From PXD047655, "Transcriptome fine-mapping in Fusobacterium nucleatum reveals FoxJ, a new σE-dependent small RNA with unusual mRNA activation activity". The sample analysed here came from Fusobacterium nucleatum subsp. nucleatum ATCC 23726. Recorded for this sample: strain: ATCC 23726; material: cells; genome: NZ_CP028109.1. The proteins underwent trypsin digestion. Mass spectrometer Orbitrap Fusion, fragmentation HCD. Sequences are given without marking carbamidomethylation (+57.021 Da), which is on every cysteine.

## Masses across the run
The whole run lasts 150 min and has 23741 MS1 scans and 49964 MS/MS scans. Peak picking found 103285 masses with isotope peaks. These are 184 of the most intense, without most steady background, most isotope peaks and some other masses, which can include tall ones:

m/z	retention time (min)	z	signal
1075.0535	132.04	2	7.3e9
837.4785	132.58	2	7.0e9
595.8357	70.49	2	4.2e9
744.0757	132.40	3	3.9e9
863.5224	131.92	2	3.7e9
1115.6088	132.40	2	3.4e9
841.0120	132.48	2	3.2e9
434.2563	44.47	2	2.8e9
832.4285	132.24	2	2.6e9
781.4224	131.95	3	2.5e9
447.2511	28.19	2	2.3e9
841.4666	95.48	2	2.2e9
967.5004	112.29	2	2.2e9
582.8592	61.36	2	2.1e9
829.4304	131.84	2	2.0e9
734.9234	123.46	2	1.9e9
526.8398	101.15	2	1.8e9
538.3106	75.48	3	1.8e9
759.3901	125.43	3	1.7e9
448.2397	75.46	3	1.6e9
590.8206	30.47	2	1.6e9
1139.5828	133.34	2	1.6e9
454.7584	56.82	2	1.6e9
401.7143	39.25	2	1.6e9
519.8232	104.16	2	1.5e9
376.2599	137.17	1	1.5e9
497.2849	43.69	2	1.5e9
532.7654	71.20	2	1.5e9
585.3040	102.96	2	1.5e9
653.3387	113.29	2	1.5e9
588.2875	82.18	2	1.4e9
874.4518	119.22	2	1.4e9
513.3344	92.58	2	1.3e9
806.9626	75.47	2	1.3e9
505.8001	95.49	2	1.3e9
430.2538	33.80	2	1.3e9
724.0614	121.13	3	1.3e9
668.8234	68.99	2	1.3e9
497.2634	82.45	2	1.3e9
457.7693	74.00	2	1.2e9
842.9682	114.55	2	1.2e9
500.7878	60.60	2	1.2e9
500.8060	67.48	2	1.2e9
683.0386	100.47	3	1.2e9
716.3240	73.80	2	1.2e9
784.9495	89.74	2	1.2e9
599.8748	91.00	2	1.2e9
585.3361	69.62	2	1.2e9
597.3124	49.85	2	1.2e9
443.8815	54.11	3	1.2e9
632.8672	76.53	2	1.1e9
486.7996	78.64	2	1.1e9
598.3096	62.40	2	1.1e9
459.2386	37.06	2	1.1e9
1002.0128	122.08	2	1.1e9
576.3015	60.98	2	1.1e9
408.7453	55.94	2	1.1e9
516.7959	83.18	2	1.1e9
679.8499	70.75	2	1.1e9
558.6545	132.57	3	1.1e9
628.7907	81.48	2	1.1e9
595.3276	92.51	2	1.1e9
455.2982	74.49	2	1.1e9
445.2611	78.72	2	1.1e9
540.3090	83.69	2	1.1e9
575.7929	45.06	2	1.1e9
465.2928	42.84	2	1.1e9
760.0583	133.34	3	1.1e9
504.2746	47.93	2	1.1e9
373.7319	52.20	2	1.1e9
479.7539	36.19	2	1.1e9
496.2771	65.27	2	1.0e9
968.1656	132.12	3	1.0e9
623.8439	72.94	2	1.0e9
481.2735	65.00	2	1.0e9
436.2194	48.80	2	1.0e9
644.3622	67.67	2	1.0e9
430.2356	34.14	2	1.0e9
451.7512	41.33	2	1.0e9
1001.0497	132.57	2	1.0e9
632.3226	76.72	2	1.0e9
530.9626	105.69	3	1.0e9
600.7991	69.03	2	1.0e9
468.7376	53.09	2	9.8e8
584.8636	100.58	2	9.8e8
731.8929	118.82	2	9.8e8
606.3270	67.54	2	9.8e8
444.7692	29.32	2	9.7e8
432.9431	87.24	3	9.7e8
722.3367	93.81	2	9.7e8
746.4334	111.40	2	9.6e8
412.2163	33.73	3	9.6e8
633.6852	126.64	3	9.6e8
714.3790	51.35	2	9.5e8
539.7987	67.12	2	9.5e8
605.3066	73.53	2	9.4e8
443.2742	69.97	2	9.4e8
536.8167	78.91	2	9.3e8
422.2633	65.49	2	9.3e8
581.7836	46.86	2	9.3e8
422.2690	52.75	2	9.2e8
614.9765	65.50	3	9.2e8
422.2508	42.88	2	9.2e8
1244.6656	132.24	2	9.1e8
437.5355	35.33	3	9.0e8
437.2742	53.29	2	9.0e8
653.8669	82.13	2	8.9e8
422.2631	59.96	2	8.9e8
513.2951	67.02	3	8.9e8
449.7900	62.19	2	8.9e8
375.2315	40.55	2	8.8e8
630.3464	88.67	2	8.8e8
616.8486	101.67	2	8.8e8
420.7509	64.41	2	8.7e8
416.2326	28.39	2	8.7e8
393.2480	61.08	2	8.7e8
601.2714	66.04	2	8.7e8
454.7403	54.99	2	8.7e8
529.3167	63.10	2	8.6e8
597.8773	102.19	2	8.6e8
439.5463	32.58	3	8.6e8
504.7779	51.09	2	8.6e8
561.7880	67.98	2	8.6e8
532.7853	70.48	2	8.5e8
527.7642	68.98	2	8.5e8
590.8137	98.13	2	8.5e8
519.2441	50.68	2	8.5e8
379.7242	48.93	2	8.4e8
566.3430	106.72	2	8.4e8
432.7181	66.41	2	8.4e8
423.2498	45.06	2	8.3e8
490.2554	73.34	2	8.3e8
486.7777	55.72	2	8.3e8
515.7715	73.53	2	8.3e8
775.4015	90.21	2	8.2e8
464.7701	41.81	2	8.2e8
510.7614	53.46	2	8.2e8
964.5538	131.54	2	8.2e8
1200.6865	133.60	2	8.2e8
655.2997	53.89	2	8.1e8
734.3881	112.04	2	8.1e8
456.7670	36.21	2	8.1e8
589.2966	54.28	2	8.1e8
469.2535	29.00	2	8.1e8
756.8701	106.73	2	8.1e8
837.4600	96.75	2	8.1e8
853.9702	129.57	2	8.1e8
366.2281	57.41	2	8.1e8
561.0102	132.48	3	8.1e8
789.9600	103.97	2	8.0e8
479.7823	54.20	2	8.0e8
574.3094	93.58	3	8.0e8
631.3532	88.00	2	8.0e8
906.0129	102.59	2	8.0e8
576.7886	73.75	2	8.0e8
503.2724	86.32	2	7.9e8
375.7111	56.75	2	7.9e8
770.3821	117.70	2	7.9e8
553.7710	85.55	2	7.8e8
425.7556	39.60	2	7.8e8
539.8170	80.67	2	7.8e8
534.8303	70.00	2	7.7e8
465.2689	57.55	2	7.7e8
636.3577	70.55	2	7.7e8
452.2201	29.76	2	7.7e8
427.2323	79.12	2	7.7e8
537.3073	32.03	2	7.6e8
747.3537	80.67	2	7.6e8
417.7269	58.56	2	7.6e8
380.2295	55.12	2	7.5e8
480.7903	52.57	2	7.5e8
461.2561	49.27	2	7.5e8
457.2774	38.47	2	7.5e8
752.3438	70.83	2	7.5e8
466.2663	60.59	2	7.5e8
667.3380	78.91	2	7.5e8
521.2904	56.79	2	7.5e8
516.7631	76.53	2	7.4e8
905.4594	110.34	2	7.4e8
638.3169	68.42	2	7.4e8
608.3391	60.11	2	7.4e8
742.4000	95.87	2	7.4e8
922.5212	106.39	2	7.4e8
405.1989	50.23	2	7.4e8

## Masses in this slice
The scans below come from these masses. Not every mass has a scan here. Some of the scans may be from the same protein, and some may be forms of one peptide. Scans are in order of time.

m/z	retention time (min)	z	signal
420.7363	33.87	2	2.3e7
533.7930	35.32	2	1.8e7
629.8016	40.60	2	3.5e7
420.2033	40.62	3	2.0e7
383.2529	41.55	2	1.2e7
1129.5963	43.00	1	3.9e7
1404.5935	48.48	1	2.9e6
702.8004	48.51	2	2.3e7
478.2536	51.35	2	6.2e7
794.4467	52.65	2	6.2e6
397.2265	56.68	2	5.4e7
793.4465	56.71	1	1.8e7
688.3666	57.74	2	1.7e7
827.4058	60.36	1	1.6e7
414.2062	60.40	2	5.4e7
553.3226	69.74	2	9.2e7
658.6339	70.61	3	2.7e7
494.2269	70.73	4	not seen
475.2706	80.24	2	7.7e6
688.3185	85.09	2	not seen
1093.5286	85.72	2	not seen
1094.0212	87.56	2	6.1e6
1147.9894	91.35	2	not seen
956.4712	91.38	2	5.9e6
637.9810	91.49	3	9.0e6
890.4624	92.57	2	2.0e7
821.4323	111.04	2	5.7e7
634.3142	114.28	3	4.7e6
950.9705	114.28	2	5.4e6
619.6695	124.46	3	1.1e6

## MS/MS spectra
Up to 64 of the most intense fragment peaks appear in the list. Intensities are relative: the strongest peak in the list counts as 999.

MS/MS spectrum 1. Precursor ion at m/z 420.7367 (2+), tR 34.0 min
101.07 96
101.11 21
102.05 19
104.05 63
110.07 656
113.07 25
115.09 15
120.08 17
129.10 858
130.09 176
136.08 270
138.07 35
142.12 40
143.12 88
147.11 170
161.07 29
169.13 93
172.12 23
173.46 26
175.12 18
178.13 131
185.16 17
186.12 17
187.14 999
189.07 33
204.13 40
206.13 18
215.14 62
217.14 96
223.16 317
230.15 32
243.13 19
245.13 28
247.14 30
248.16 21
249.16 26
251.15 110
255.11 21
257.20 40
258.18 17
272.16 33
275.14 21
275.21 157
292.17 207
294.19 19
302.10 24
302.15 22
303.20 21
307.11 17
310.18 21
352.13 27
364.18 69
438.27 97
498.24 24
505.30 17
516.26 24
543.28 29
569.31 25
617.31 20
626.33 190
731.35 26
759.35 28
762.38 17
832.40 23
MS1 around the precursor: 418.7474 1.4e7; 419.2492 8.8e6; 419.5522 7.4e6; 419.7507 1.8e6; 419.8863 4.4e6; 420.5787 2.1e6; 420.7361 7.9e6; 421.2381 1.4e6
Possible sequences:
1) TLGMYKK [confident, 99%]
Source protein: Methionine--tRNA ligase (metG, Q8RE57)
Fragment matches:
187.14 a2
129.10 y1-H2O
136.08 imm(Y)
626.33 y5
130.09 y1-NH3
147.11 y1
275.21 y2
438.27 y3
104.05 imm(M)
215.14 b2
257.20 y2-H2O
272.16 b3
352.13 int(GMY)
569.31 y4
302.15 int(LGM)
101.11 imm(K)
258.18 y2-NH3

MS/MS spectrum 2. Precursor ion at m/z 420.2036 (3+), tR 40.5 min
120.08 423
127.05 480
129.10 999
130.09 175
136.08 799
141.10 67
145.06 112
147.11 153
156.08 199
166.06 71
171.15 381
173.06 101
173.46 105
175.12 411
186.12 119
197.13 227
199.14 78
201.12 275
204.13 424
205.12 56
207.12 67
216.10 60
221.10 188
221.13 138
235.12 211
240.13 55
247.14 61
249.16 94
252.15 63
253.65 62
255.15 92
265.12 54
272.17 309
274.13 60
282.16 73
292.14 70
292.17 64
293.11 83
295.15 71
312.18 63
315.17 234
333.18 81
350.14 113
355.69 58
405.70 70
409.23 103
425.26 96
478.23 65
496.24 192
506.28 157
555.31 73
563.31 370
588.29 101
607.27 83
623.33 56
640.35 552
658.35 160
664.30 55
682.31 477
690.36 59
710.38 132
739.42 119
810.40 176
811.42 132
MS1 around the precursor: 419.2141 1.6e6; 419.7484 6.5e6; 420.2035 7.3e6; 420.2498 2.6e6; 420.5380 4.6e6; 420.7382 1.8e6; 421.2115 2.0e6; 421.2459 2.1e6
Possible sequences:
1) GDIYKGEYEGK [confident, 99%]
Source protein: Methionine--tRNA ligase (metG, Q8RE57)
Fragment matches:
129.10 y1-H2O
136.08 imm(Y)
682.31 y6
204.13 y2
315.17 y3-H2O
496.24 y4
810.40 y7
130.09 y1-NH3
147.11 y1
186.12 y2-H2O
350.14 int(GEY)
145.06 a2
173.06 b2
607.27 y5-H2O
333.18 y3
405.70 y7^2+
478.23 y4-H2O
664.30 y6-H2O

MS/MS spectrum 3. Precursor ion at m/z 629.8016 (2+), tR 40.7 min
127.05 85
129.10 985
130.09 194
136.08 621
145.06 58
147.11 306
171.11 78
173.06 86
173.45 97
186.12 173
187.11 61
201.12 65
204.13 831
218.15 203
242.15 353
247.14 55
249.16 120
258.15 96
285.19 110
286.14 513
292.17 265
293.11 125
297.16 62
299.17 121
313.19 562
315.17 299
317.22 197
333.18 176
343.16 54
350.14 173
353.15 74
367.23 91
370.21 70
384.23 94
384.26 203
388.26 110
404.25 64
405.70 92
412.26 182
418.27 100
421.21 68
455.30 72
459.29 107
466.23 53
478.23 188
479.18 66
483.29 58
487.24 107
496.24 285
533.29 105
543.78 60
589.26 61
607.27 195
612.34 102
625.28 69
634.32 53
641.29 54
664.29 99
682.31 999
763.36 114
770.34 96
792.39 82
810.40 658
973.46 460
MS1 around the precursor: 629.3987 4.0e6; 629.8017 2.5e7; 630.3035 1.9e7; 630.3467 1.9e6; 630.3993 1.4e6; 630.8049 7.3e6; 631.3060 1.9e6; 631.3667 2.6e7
Same neutral mass as scan 2, in a different charge state and at about the same time. Recurring here: scan 2's b2, y1, y2, y3, y4, y6, y7 and y7^2+.
Possible sequences:
1) GDIYKGEYEGK [confident, 99%]
Source protein: Methionine--tRNA ligase (metG, Q8RE57)
Fragment matches:
682.31 y6
129.10 y1-H2O
204.13 y2
810.40 y7
136.08 imm(Y)
286.14 b3
973.46 y8
147.11 y1
315.17 y3-H2O
496.24 y4
292.17 int(YK)
607.27 y5-H2O
130.09 y1-NH3
478.23 y4-H2O
333.18 y3
350.14 int(GEY)
186.12 y2-H2O
293.11 int(EY)
763.36 b7
487.24 y8^2+
664.29 y6-H2O
258.15 a3
405.70 y7^2+
173.06 b2
792.39 y7-H2O
625.28 y5
479.18 int(GEYE)
187.11 y2-NH3
543.78 y9^2+
145.06 a2
634.32 b6

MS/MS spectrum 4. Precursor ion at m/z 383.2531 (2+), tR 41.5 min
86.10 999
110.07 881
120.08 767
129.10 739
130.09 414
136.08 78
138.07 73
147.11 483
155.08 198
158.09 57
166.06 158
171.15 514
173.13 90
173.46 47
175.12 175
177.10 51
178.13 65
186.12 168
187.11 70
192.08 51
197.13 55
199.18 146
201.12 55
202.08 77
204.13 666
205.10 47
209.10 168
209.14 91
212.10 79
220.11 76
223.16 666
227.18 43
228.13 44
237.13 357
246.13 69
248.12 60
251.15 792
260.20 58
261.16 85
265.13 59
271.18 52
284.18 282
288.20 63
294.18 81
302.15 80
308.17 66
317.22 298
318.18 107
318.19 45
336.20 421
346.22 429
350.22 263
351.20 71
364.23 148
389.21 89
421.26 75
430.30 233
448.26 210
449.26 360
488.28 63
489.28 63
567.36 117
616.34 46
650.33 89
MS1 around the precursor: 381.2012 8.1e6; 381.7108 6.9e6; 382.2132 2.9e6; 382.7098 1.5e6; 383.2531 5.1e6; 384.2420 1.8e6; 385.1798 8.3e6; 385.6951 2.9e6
Possible sequences:
1) VVHLIGK [confident, 99%]
Source protein: Methionine--tRNA ligase (metG, Q8RE57)
Fragment matches:
86.10 imm(L/I)
110.07 imm(H)
251.15 int(HL)
129.10 y1-H2O
204.13 y2
223.16 int(HL-CO)
171.15 a2
147.11 y1
336.20 b3
130.09 y1-NH3
237.13 int(VH)
317.22 y3
284.18 y5^2+
350.22 int(VHL)
430.30 y4
186.12 y2-H2O
364.23 int(HLI)
199.18 int(LI-CO)
567.36 y5
209.14 int(VH-CO)
421.26 int(HLIG)
187.11 y2-NH3
318.19 b3-H2O
227.18 int(LI)

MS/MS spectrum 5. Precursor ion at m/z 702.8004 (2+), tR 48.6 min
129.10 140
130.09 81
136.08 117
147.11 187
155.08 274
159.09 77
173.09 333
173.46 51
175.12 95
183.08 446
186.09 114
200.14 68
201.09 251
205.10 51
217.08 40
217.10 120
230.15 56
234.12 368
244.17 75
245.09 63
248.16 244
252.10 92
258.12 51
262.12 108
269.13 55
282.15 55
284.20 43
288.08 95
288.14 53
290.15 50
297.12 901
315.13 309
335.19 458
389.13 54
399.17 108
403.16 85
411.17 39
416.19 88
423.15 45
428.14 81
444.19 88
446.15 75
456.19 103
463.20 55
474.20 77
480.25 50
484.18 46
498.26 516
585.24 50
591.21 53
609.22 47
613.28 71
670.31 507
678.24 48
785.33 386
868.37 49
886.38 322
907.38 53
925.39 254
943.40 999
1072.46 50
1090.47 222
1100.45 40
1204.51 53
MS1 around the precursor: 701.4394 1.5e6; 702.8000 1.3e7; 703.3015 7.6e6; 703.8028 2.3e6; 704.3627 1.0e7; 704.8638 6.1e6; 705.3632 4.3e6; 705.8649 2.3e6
Possible sequences:
1) EANFGTDGDYSTK [confident, 99%]
Source protein: Methionine--tRNA ligase (metG, Q8RE57)
Fragment matches:
943.40 y9
297.12 b3-H2O
498.26 y4
670.31 y6
335.19 y3
183.08 b2-H2O
785.33 y7
234.12 int(NF-CO)
173.09 a2
886.38 y8
315.13 b3
925.39 y9-H2O
201.09 b2
248.16 y2
1090.47 y10
147.11 y1
129.10 y1-H2O
136.08 imm(Y)
186.09 int(AN)
262.12 int(NF)
288.08 int(DGD)
444.19 b4-H2O
130.09 y1-NH3
613.28 y5
230.15 y2-H2O
463.20 y9-H2O^2+
389.13 int(TDGD)
1204.51 y11
205.10 int(FG)
480.25 y4-H2O
1072.46 y10-H2O
868.37 y8-H2O
423.15 int(GDYS)
217.08 int(TD)

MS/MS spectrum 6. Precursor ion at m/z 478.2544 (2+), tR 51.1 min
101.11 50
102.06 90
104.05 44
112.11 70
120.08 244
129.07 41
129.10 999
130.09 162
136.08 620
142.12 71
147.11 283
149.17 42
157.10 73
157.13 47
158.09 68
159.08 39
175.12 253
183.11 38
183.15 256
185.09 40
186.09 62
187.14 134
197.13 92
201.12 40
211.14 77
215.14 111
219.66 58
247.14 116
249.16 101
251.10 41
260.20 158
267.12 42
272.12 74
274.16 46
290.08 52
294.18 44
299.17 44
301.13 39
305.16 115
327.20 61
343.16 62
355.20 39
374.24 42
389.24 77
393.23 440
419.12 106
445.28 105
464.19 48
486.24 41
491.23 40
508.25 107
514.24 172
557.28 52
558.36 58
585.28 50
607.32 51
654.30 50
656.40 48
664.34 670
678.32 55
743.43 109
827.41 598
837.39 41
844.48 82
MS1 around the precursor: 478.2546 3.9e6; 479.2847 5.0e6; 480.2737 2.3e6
Possible sequences:
1) KYGVDAFR [confident, 99%]
Source protein: Methionine--tRNA ligase (metG, Q8RE57)
Fragment matches:
129.10 int(GV-CO)
664.34 y6
136.08 imm(Y)
827.41 y7
393.23 y3
175.12 y1
120.08 imm(F)
305.16 y2-NH3
508.25 y4
272.12 int(GVD)
157.10 int(GV)
158.09 y1-NH3
343.16 int(GVDA)
607.32 y5
101.11 a1
274.16 b2-H2O
491.23 y4-NH3

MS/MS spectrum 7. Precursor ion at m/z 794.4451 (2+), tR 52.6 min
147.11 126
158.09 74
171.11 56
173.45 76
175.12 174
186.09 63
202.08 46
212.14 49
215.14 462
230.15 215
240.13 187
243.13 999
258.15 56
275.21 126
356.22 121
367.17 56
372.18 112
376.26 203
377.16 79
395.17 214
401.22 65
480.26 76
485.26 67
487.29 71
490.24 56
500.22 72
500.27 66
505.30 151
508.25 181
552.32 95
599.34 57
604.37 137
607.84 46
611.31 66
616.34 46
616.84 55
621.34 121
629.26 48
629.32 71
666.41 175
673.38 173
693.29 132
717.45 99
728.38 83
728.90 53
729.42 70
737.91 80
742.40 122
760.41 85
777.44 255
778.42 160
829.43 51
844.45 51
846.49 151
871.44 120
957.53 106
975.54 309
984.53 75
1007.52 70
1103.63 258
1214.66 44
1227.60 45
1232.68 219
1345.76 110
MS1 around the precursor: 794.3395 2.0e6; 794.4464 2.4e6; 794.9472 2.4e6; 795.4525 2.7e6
Possible sequences:
1) IEIEKEEIVETKK [confident, 99%]
Source protein: Methionine--tRNA ligase (metG, Q8RE57)
Fragment matches:
243.13 b2
215.14 a2
975.54 y8
1103.63 y9
1232.68 y10
230.15 int(TK)
376.26 y3
240.13 int(EK-H2O)
673.38 y11^2+
505.30 y4
846.49 y7
604.37 y5
275.21 y2
147.11 y1
742.40 b6
356.22 b3
871.44 b7
372.18 int(EIE)
1345.76 y11
957.53 y8-H2O
717.45 y6
552.32 y9^2+
737.91 y12^2+
984.53 b8
487.29 y4-H2O
485.26 b4
500.27 int(EIEK)
258.15 int(EK)
616.84 y10^2+
728.90 y12-H2O^2+
212.14 int(TK-H2O)
607.84 y10-H2O^2+
1214.66 y10-H2O

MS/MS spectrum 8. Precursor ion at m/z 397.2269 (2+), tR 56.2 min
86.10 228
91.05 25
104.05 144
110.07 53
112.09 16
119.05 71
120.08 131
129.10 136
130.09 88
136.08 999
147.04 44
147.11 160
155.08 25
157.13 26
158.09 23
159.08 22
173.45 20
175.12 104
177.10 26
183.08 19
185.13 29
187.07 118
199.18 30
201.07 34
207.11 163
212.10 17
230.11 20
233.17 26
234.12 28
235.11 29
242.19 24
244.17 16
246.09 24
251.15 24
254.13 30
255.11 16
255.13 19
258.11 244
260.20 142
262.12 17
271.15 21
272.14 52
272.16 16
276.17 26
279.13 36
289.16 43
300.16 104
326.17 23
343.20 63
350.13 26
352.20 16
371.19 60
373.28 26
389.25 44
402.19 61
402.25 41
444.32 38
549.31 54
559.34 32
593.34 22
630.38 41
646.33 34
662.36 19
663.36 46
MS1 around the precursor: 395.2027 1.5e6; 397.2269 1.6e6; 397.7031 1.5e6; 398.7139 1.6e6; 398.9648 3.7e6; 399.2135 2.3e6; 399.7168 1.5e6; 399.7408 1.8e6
Possible sequences:
1) YADALLK [confident, 99%]
Source protein: Methionine--tRNA ligase (metG, Q8RE57)
Fragment matches:
136.08 imm(Y)
258.11 int(ADA)
86.10 imm(L/I)
207.11 a2
147.11 y1
260.20 y2
129.10 y1-H2O
187.07 int(AD)
300.16 int(DAL)
130.09 y1-NH3
371.19 int(ADAL)
630.38 y6
444.32 y4
559.34 y5
185.13 int(AL)
235.11 b2
350.13 b3
373.28 y3
157.13 int(AL-CO)
242.19 y2-H2O
159.08 int(AD-CO)

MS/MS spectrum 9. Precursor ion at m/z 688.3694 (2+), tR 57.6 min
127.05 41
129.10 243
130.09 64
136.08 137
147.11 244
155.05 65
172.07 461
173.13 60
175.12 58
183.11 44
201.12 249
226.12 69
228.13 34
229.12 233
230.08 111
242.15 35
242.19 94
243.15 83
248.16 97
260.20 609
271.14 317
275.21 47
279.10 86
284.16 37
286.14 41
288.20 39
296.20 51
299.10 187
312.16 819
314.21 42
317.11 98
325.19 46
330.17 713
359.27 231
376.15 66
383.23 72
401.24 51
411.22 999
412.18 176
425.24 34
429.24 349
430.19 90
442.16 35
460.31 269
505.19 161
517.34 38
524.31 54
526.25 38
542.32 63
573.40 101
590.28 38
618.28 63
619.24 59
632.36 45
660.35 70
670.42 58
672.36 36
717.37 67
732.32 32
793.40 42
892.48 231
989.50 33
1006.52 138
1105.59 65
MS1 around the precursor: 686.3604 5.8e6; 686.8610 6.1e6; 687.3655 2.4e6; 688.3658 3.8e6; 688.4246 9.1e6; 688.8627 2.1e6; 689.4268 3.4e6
Possible sequences:
1) GNVVNPYDEIKK [fairly confident, 90%]
Source protein: Methionine--tRNA ligase (metG, Q8RE57)
Fragment matches:
172.07 b2
271.14 b3
147.11 y1
129.10 y1-H2O
892.48 y7
505.19 int(PYDE)
1006.52 y8
136.08 imm(Y)
243.15 a3
376.15 int(PYD)
155.05 b2-NH3
1105.59 y9
130.09 y1-NH3
618.28 int(PYDEI)
275.21 y2
632.36 y5
517.34 y4
989.50 y8-NH3

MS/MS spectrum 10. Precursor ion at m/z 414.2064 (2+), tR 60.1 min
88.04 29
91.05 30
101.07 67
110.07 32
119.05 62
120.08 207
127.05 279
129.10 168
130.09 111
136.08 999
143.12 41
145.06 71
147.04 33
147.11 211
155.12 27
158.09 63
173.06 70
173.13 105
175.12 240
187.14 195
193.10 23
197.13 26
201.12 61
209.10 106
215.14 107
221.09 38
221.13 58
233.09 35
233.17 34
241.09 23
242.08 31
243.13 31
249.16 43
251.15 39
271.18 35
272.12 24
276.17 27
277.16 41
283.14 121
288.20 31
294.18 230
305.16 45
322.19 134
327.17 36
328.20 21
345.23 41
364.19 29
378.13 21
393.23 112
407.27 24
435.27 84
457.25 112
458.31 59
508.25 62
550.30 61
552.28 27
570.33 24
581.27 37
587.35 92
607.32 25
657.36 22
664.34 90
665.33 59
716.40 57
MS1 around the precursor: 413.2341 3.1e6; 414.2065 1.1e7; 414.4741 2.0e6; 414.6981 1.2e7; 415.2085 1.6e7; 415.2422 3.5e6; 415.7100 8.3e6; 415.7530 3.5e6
Compared with scan 6, this peptide measures about 128.10 Da lighter. Recurring here: that scan's y1, y3, y4, y5 and y6.
Possible sequences:
1) YGVDAFR [confident, 99%]
Source protein: Methionine--tRNA ligase (metG, Q8RE57)
Fragment matches:
136.08 imm(Y)
175.12 y1
120.08 imm(F)
322.19 y2
393.23 y3
664.34 y6
158.09 y1-NH3
508.25 y4
305.16 y2-NH3
221.09 b2
88.04 imm(D)
607.32 y5
272.12 int(GVD)
193.10 a2

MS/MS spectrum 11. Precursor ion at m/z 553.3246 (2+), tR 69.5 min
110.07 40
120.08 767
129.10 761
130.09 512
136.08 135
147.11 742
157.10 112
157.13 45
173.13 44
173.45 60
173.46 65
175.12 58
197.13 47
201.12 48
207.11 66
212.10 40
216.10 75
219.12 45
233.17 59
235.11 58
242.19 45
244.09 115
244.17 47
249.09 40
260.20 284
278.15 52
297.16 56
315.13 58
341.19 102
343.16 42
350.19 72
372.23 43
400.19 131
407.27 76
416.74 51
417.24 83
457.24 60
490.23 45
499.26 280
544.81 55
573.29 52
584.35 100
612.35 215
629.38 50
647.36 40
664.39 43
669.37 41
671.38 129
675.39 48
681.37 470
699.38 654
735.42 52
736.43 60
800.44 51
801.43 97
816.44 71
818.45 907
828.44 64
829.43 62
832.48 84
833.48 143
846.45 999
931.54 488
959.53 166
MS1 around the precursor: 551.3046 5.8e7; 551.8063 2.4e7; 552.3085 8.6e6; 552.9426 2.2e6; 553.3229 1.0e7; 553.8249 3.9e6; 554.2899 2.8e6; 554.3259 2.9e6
Possible sequences:
1) RNEVISFIK [confident, 99%]
Source protein: Methionine--tRNA ligase (metG, Q8RE57)
Fragment matches:
846.45 b7
818.45 a7
120.08 imm(F)
129.10 y1-H2O
147.11 y1
699.38 b6
130.09 y1-NH3
931.54 a8
681.37 b6-H2O
260.20 y2
499.26 b4
612.35 b5
959.53 b8
400.19 b3
671.38 a6
244.09 int(NE)
341.19 b6-H2O^2+
584.35 a5
407.27 y3
216.10 int(NE-CO)
350.19 b6^2+
207.11 int(SF-CO)
828.44 b7-H2O
829.43 b7-NH3
235.11 int(SF)
544.81 precursor-NH3^2+
201.12 int(IS)
242.19 y2-H2O
173.13 int(IS-CO)
343.16 int(NEV)

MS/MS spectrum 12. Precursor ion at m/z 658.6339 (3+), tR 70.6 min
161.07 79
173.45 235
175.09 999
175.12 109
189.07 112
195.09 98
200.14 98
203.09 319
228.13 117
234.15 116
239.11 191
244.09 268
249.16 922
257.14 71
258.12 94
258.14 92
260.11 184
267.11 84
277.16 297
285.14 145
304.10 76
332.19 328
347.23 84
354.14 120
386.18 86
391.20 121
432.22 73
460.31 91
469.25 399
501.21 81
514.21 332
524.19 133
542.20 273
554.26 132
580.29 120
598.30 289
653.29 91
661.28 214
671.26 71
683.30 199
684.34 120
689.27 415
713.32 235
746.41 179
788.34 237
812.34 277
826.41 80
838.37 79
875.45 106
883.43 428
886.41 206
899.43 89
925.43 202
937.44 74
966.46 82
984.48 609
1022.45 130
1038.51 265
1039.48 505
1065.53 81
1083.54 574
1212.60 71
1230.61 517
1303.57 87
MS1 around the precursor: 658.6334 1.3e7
Possible sequences:
1) AMGMDTHFVTGLDEHGQK [confident, 99%]
Source protein: Methionine--tRNA ligase (metG, Q8RE57)
Fragment matches:
175.09 a2
984.48 y9
1083.54 y10
1230.61 y11
883.43 y8
469.25 y4
332.19 y3
203.09 b2
598.30 y5
713.32 y6
886.41 y16^2+
239.11 int(TH)
260.11 b3
285.14 int(HF)
354.14 int(DTH)
684.34 y12^2+
580.29 y5-H2O
189.07 int(MG)
195.09 int(HG)
258.14 y2-NH3
386.18 int(THF)
267.11 int(EH)
966.46 y9-H2O
1065.53 y10-H2O
501.21 int(DTHF)
826.41 y7
161.07 int(MG-CO)
304.10 int(GMD)
257.14 int(HF-CO)
1212.60 y11-H2O

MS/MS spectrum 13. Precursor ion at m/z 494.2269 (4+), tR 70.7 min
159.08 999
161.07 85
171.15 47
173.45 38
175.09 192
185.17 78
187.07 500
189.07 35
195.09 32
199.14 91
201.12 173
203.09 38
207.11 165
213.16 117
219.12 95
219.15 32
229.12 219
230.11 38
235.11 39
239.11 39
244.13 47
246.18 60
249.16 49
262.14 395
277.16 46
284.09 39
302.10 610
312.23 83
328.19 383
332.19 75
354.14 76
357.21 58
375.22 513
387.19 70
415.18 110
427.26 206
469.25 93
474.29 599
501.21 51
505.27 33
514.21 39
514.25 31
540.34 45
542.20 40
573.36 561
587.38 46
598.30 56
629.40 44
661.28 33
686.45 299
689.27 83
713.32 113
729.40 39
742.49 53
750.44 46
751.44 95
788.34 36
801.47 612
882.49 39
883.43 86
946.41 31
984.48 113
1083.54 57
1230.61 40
The same neutral mass as scan 12, at another charge and at about the same time. The peaks in common include that scan's y3, y4, y5, y6, y8, y9, y10 and y11.
Possible sequences:
1) AMGMDTHFVTGLDEHGQK [fairly confident, 90%]
Source protein: Methionine--tRNA ligase (metG, Q8RE57)
Fragment matches:
175.09 a2
713.32 y6
984.48 y9
469.25 y4
883.43 y8
332.19 y3
1083.54 y10
598.30 y5
1230.61 y11
203.09 b2
Probably mixed in: DADLVVLDK, charge 2, m/z 494.27; its peaks: b2 187.07, y2 262.14, b3 302.10, y3 375.22, b4 415.18, y4 474.29, b5 514.25, y5 573.36, y6 686.45, y7 801.47

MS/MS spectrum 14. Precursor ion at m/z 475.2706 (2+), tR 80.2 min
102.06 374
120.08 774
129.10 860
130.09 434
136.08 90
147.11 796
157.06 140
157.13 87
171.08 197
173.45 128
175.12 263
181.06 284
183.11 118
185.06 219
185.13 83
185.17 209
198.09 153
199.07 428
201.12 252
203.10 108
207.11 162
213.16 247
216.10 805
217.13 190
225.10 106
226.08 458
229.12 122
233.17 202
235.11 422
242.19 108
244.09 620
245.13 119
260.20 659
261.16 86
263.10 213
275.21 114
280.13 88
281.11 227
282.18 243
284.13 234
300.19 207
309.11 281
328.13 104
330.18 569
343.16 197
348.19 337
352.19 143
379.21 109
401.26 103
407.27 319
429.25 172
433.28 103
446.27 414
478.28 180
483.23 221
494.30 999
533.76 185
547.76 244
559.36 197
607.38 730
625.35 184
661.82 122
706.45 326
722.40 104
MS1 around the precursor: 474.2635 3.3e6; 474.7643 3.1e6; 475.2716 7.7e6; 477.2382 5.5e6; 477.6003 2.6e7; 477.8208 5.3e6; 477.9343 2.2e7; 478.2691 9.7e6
Relative to scan 11, the neutral mass is about 156.11 Da lighter. The peaks in common include that scan's y1, y2 and y3. Moved by the same mass: scan 11's b3 to 244.09 (b2 here), b4 to 343.16 (b3 here).
Possible sequences:
1) NEVISFIK [confident, 99%]
Source protein: Methionine--tRNA ligase (metG, Q8RE57)
Fragment matches:
494.30 y4
129.10 y1-H2O
216.10 a2
147.11 y1
120.08 imm(F)
607.38 y5
260.20 y2
244.09 b2
330.18 int(ISF-H2O)
226.08 b2-H2O
130.09 y1-NH3
102.06 imm(E)
348.19 int(ISF)
706.45 y6
407.27 y3
282.18 int(VIS-H2O)
300.19 int(VIS)
343.16 b3
242.19 y2-H2O

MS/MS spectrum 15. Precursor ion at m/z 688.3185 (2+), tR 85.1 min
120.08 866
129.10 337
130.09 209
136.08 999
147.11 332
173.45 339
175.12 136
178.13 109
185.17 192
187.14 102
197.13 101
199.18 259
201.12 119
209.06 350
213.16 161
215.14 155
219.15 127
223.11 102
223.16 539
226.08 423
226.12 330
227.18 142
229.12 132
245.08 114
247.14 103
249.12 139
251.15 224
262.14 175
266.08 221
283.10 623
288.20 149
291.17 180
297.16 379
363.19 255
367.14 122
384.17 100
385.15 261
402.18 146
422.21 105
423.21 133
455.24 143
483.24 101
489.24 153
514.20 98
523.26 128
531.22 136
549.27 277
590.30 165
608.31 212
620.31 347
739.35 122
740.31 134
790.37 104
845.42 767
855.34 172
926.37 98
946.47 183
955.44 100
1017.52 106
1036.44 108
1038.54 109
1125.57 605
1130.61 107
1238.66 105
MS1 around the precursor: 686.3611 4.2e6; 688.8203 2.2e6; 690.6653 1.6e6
Possible sequences:
1) [Gln->pyro-Glu]-QNGFTPQAWTDK [confident, 99%]
Source protein: Methionine--tRNA ligase (metG, Q8RE57)
Fragment matches:
120.08 imm(F)
845.42 y7
283.10 b3
226.08 b2
297.16 int(PQA)
209.06 b2-NH3
620.31 y5
129.10 y1-H2O
147.11 y1
549.27 y4
363.19 y3
266.08 b3-NH3
130.09 y1-NH3
946.47 y8
262.14 y2
531.22 b5
423.21 y7^2+
483.24 int(PQAW)
514.20 b5-NH3

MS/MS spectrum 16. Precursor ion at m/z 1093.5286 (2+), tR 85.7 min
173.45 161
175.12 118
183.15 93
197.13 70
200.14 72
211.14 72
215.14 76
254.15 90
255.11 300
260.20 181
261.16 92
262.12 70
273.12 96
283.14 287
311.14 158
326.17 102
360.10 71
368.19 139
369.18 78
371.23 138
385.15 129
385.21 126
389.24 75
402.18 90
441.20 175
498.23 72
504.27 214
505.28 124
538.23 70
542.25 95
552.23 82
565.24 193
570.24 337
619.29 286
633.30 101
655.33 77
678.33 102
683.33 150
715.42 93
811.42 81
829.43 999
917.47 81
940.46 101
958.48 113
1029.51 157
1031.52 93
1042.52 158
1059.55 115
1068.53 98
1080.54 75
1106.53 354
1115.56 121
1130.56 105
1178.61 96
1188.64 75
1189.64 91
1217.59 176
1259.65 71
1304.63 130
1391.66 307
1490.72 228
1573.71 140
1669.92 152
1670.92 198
Possible sequences:
1) YFNGTIVSSSTAEPIDDEIK [confident, 99%]
Source protein: a variant or close relative of Methionine--tRNA ligase (metG, Q8RE57)
Fragment matches:
829.43 y7
570.24 int(PIDDE)
1391.66 y13
255.11 int(NGT-H2O)
283.14 a2
619.29 y5
1490.72 y14
504.27 y4
565.24 b5-H2O
260.20 y2
1217.59 y11
441.20 int(PIDD)
311.14 b2
1029.51 y9
683.33 int(PIDDEI)
371.23 y3-H2O
1304.63 y12
958.48 y8
1130.56 y10
678.33 b6-H2O
326.17 int(PID)
940.46 y8-H2O
273.12 int(NGT)
183.15 int(PI-CO)
811.42 y7-H2O
215.14 int(TI)
389.24 y3
211.14 int(PI)
360.10 int(DDE)
197.13 int(TI-H2O)
262.12 int(FN)

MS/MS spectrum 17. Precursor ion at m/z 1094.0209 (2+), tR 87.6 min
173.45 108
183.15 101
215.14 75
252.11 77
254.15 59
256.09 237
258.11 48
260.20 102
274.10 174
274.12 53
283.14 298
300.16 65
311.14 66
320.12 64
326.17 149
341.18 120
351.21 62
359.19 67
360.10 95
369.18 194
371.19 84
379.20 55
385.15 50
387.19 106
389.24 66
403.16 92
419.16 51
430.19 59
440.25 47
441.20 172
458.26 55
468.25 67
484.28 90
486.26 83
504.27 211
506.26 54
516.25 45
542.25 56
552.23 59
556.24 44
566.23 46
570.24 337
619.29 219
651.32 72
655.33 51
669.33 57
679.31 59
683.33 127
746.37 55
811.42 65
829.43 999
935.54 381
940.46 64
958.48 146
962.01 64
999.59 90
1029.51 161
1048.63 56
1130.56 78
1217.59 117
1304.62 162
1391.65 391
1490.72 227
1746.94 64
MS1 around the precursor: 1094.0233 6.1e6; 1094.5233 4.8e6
Relative to scan 16, the neutral mass is about 0.98 Da heavier. Shared peaks include that scan's y7, y8, y9, y10, y11, y12, y13 and y14.
Possible sequences:
1) YFN[Deamidated]GTIVSSSTAEPIDDEIK [fairly confident, 95%]
Source protein: a variant or close relative of Methionine--tRNA ligase (metG, Q8RE57)
Fragment matches:
829.43 y7
1391.65 y13
570.24 int(PIDDE)
283.14 a2
256.09 int(N[Deamidated]GT-H2O)
1490.72 y14
619.29 y5
504.27 y4
274.10 int(N[Deamidated]GT)
441.20 int(PIDD)
1304.62 y12
1029.51 y9
326.17 int(PID)
958.48 y8
683.33 int(PIDDEI)
1217.59 y11
387.19 int(N[Deamidated]GTI)
260.20 y2
360.10 int(DDE)
486.26 y4-H2O
1130.56 y10
215.14 int(TI)
311.14 b2
389.24 y3
811.42 y7-H2O
940.46 y8-H2O
320.12 int(FN[Deamidated]G)
679.31 b6-H2O
566.23 b5-H2O

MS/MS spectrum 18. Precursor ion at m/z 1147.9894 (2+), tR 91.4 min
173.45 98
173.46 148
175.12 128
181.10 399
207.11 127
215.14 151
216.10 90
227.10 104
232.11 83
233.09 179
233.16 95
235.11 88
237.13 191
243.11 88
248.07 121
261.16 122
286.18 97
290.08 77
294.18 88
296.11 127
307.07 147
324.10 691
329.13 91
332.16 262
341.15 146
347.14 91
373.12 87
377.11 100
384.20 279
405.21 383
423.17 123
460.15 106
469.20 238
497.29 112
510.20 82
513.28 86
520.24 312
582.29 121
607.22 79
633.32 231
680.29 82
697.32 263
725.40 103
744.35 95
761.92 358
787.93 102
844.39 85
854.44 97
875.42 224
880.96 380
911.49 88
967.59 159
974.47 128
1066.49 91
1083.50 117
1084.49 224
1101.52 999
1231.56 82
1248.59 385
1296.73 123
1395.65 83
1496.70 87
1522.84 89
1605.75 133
Possible sequences:
1) YCVSCETFFPENQLN[Deamidated]GSNK [confident, 99%]
Source protein: Methionine--tRNA ligase (metG, Q8RE57)
Fragment matches:
1101.52 y10
324.10 b2
1248.59 y11
405.21 y4
520.24 y5
697.32 int(PENQLN[Deamidated])
469.20 int(PENQ)
633.32 y6
1084.49 y10-NH3
875.42 y8
341.15 int(PEN)
296.11 a2
423.17 b3
261.16 y2
582.29 int(PENQL)
1083.50 y10-H2O
377.11 int(SCE)
744.35 y7-NH3
329.13 int(CVS-H2O)
347.14 int(CVS)
1496.70 y13
1395.65 y12
1231.56 y11-NH3
510.20 b4

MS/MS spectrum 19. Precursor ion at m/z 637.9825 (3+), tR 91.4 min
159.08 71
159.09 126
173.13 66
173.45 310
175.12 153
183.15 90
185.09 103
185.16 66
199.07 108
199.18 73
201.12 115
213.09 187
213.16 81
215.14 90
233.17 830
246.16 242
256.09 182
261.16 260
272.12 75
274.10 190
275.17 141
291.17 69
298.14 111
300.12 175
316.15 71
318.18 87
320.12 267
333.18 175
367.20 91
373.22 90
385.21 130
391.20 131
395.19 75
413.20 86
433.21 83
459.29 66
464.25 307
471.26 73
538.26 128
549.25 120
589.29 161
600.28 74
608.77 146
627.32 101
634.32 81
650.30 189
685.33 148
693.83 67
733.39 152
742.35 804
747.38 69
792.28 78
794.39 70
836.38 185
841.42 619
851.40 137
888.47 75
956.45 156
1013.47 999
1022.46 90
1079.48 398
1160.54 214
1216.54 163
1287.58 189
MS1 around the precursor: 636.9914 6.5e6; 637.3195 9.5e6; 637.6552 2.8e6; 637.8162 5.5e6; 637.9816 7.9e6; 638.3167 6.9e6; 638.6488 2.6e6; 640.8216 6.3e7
Possible sequences:
1) LPDSIVAHGWWTSEGEK [confident, 99%]
Source protein: Methionine--tRNA ligase (metG, Q8RE57)
Fragment matches:
1079.48 y9
274.10 int(SEG)
1287.58 y11
650.30 y6
836.38 y7
256.09 int(SEG-H2O)
300.12 int(PDS)
333.18 y3
1216.54 y10
608.77 y10^2+
851.40 y15^2+
385.21 a4
159.09 imm(W)
549.25 y5
1022.46 y8
183.15 a2
413.20 b4
395.19 b4-H2O
600.28 y16^3+
316.15 y3-NH3
693.83 y12^2+
Probably mixed in: LFGDVGFYEAR, charge 2, m/z 637.32; its peaks: y1 175.12, y2 246.16, b2 261.16, b3 318.18, b4 433.21, y4 538.26, y5 685.33, y6 742.35, y7 841.42, y8 956.45, y9 1013.47, y10 1160.54

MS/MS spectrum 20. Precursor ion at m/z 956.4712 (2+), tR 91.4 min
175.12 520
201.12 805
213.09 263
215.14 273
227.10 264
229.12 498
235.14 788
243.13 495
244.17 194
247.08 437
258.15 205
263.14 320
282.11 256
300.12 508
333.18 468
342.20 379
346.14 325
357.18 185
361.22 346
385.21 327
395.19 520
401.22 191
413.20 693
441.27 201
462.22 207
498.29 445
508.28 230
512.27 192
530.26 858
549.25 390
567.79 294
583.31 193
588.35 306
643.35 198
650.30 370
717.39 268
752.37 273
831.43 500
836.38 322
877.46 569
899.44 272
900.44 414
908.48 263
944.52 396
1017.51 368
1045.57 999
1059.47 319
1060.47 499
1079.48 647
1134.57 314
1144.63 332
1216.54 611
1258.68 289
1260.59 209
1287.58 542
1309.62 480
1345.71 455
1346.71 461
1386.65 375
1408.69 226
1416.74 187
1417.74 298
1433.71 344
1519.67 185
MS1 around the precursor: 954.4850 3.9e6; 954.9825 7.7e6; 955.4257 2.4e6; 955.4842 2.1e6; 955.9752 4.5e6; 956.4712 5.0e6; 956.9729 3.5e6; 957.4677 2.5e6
The same neutral mass as scan 19, in a different charge state and at about the same time. Recurring here: scan 19's b4, y3, y5, y6, y7, y9, y10 and y11.
Possible sequences:
1) LPDSIVAHGWWTSEGEK [fairly confident, 90%]
Source protein: Methionine--tRNA ligase (metG, Q8RE57)
Fragment matches:
413.20 b4
1079.48 y9
1216.54 y10
1287.58 y11
395.19 b4-H2O
300.12 int(PDS)
333.18 y3
549.25 y5
1386.65 y12
650.30 y6
385.21 a4
836.38 y7
282.11 int(PDS-H2O)
508.28 b5-H2O
462.22 y4
258.15 y2-H2O
583.31 int(PDSIVA)
512.27 int(PDSIV)
Probably mixed in: MDFTASNVTINENISVR, charge 2, m/z 955.97; its peaks: y1 175.12, b2 247.08, y3 361.22, y5 588.35, y6 717.39, y7 831.43, y8 944.52, y9 1045.57, y10 1144.63, y11 1258.68, y12 1345.71, y13 1416.74

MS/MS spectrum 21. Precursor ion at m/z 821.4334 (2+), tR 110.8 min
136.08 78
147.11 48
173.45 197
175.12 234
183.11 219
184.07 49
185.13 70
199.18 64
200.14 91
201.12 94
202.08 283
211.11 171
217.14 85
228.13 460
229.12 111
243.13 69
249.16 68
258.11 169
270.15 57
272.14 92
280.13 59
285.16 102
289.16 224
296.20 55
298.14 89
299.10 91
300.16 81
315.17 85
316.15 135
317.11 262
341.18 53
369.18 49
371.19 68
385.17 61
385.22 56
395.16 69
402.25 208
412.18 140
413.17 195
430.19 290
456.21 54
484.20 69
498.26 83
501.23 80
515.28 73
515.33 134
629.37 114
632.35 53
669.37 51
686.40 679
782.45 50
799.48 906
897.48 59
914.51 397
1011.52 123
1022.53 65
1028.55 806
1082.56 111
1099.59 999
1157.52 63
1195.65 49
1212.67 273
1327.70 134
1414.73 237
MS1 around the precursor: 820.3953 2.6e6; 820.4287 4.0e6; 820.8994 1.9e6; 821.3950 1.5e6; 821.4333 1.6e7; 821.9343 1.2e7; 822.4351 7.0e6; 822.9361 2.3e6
Possible sequences:
1) LNSDLANDLGNLLNR [confident, 99%]
Source protein: Methionine--tRNA ligase (metG, Q8RE57)
Fragment matches:
1099.59 y10
799.48 y7
1028.55 y9
686.40 y6
228.13 b2
914.51 y8
430.19 b4
202.08 int(NS)
1212.67 y11
317.11 int(NSD)
1414.73 y13
175.12 y1
289.16 y2
402.25 y3
413.17 b4-NH3
211.11 b2-NH3
412.18 b4-H2O
316.15 int(SDL)
1327.70 y12
515.33 y4
1011.52 y9-NH3
629.37 y5
229.12 int(DL)
1082.56 y10-NH3
285.16 int(LGN)
201.12 int(DL-CO)
272.14 y2-NH3
200.14 a2
299.10 int(NSD-H2O)
298.14 b3-NH3
315.17 b3
300.16 int(DLA)
185.13 int(LA)
897.48 y8-NH3
385.22 y3-NH3
669.37 y6-NH3
782.45 y7-NH3
1195.65 y11-NH3
184.07 int(NS-H2O)

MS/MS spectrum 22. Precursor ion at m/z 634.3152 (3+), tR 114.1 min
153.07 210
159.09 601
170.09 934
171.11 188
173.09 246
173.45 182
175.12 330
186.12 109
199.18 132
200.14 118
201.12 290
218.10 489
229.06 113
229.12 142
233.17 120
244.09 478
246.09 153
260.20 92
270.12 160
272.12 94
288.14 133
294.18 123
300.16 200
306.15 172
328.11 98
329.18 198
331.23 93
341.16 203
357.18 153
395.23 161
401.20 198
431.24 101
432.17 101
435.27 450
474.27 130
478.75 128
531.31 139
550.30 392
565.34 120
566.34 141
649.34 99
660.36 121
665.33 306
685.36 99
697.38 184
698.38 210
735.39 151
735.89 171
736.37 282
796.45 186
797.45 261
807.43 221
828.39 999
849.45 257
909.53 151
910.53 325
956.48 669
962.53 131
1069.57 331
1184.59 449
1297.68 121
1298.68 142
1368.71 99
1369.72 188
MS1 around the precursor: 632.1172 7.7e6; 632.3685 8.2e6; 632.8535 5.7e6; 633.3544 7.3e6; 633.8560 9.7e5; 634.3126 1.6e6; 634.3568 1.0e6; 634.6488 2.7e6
Possible sequences:
1) NMWTALDIKYDDFIR [confident, 99%]
Source protein: a variant or close relative of Methionine--tRNA ligase (metG, Q8RE57)
Fragment matches:
828.39 y6
956.48 y7
159.09 imm(W)
218.10 a2
435.27 y3
1184.59 y9
550.30 y4
1069.57 y8
175.12 y1
665.33 y5
201.12 int(LD-CO)
173.09 int(TA)
300.16 int(ALD)
401.20 int(TALD)
735.89 y12^2+ iso1
270.12 int(WT-H2O)
246.09 b2
735.39 y12^2+
1298.68 y10 iso1
229.12 int(LD)
288.14 int(WT)
478.75 y7^2+
1297.68 y10
229.06 b2-NH3
432.17 b3
649.34 y10^2+
1368.71 y11

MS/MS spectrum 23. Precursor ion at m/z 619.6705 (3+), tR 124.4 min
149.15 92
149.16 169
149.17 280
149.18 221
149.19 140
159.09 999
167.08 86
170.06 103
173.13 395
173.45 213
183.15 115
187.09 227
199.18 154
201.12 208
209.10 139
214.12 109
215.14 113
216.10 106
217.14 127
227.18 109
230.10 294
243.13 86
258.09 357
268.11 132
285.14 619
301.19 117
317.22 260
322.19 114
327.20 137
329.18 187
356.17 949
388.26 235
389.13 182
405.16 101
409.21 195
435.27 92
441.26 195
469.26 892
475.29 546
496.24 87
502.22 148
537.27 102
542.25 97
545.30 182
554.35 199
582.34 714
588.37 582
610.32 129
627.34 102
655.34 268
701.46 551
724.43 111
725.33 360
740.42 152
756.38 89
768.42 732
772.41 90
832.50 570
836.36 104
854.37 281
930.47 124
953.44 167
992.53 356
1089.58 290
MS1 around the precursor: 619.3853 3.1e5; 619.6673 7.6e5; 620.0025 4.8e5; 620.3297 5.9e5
Possible sequences:
1) FHAIIWPCMLLSAGIK [confident, 99%]
Source protein: Methionine--tRNA ligase (metG, Q8RE57)
Fragment matches:
159.09 imm(W)
356.17 b3
469.26 b4
768.42 b6
582.34 b5
285.14 b2
588.37 y6
832.50 y8
701.46 y7
475.29 y5
173.13 int(LS-CO)
258.09 int(PC)
992.53 y9
230.10 int(PC-CO)
1089.58 y10
317.22 y3
388.26 y4
201.12 int(LS)
554.35 a5
441.26 a4
329.18 int(LSAG)
389.13 int(PCM)
545.30 y10^2+
199.18 int(II-CO)
740.42 a6
502.22 int(PCML)
209.10 int(HA)
322.19 int(HAI)
227.18 int(II)
216.10 int(SAG)
405.16 int(CML)
435.27 int(HAII)

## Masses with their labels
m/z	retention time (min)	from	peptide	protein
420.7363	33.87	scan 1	TLGMYKK	metG
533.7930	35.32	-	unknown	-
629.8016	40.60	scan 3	GDIYKGEYEGK	metG
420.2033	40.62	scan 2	GDIYKGEYEGK	metG
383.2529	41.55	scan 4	VVHLIGK	metG
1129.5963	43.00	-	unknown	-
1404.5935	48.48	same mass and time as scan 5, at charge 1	EANFGTDGDYSTK	metG
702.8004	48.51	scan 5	EANFGTDGDYSTK	metG
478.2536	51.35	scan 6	KYGVDAFR	metG
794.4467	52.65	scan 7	IEIEKEEIVETKK	metG
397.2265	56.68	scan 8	YADALLK	metG
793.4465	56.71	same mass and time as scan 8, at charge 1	YADALLK	metG
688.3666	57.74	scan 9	GNVVNPYDEIKK	metG
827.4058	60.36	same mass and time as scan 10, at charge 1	YGVDAFR	metG
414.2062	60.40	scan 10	YGVDAFR	metG
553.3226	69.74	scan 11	RNEVISFIK	metG
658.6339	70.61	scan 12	AMGMDTHFVTGLDEHGQK	metG
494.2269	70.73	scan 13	AMGMDTHFVTGLDEHGQK	metG
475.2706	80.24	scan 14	NEVISFIK	metG
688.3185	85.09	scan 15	[Gln->pyro-Glu]-QNGFTPQAWTDK	metG
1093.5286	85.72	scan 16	YFNGTIVSSSTAEPIDDEIK	a variant or close relative of metG
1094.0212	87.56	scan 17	YFN[Deamidated]GTIVSSSTAEPIDDEIK	a variant or close relative of metG
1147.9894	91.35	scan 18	YCVSCETFFPENQLN[Deamidated]GSNK	metG
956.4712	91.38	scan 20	LPDSIVAHGWWTSEGEK	metG
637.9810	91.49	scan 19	LPDSIVAHGWWTSEGEK	metG
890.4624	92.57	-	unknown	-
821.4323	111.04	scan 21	LNSDLANDLGNLLNR	metG
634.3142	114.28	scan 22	NMWTALDIKYDDFIR	a variant or close relative of metG
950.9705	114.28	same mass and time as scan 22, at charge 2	NMWTALDIKYDDFIR	a variant or close relative of metG
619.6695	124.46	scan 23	FHAIIWPCMLLSAGIK	metG

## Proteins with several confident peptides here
- Scans 1, 2, 3, 4, 5, 6, 7, 8, 9, 10, 11, 12, 13, 14, 15, 16, 17, 18, 19, 20, 21, 22 and 23: 19 peptides of Methionine--tRNA ligase (metG, Q8RE57) or of its close relatives.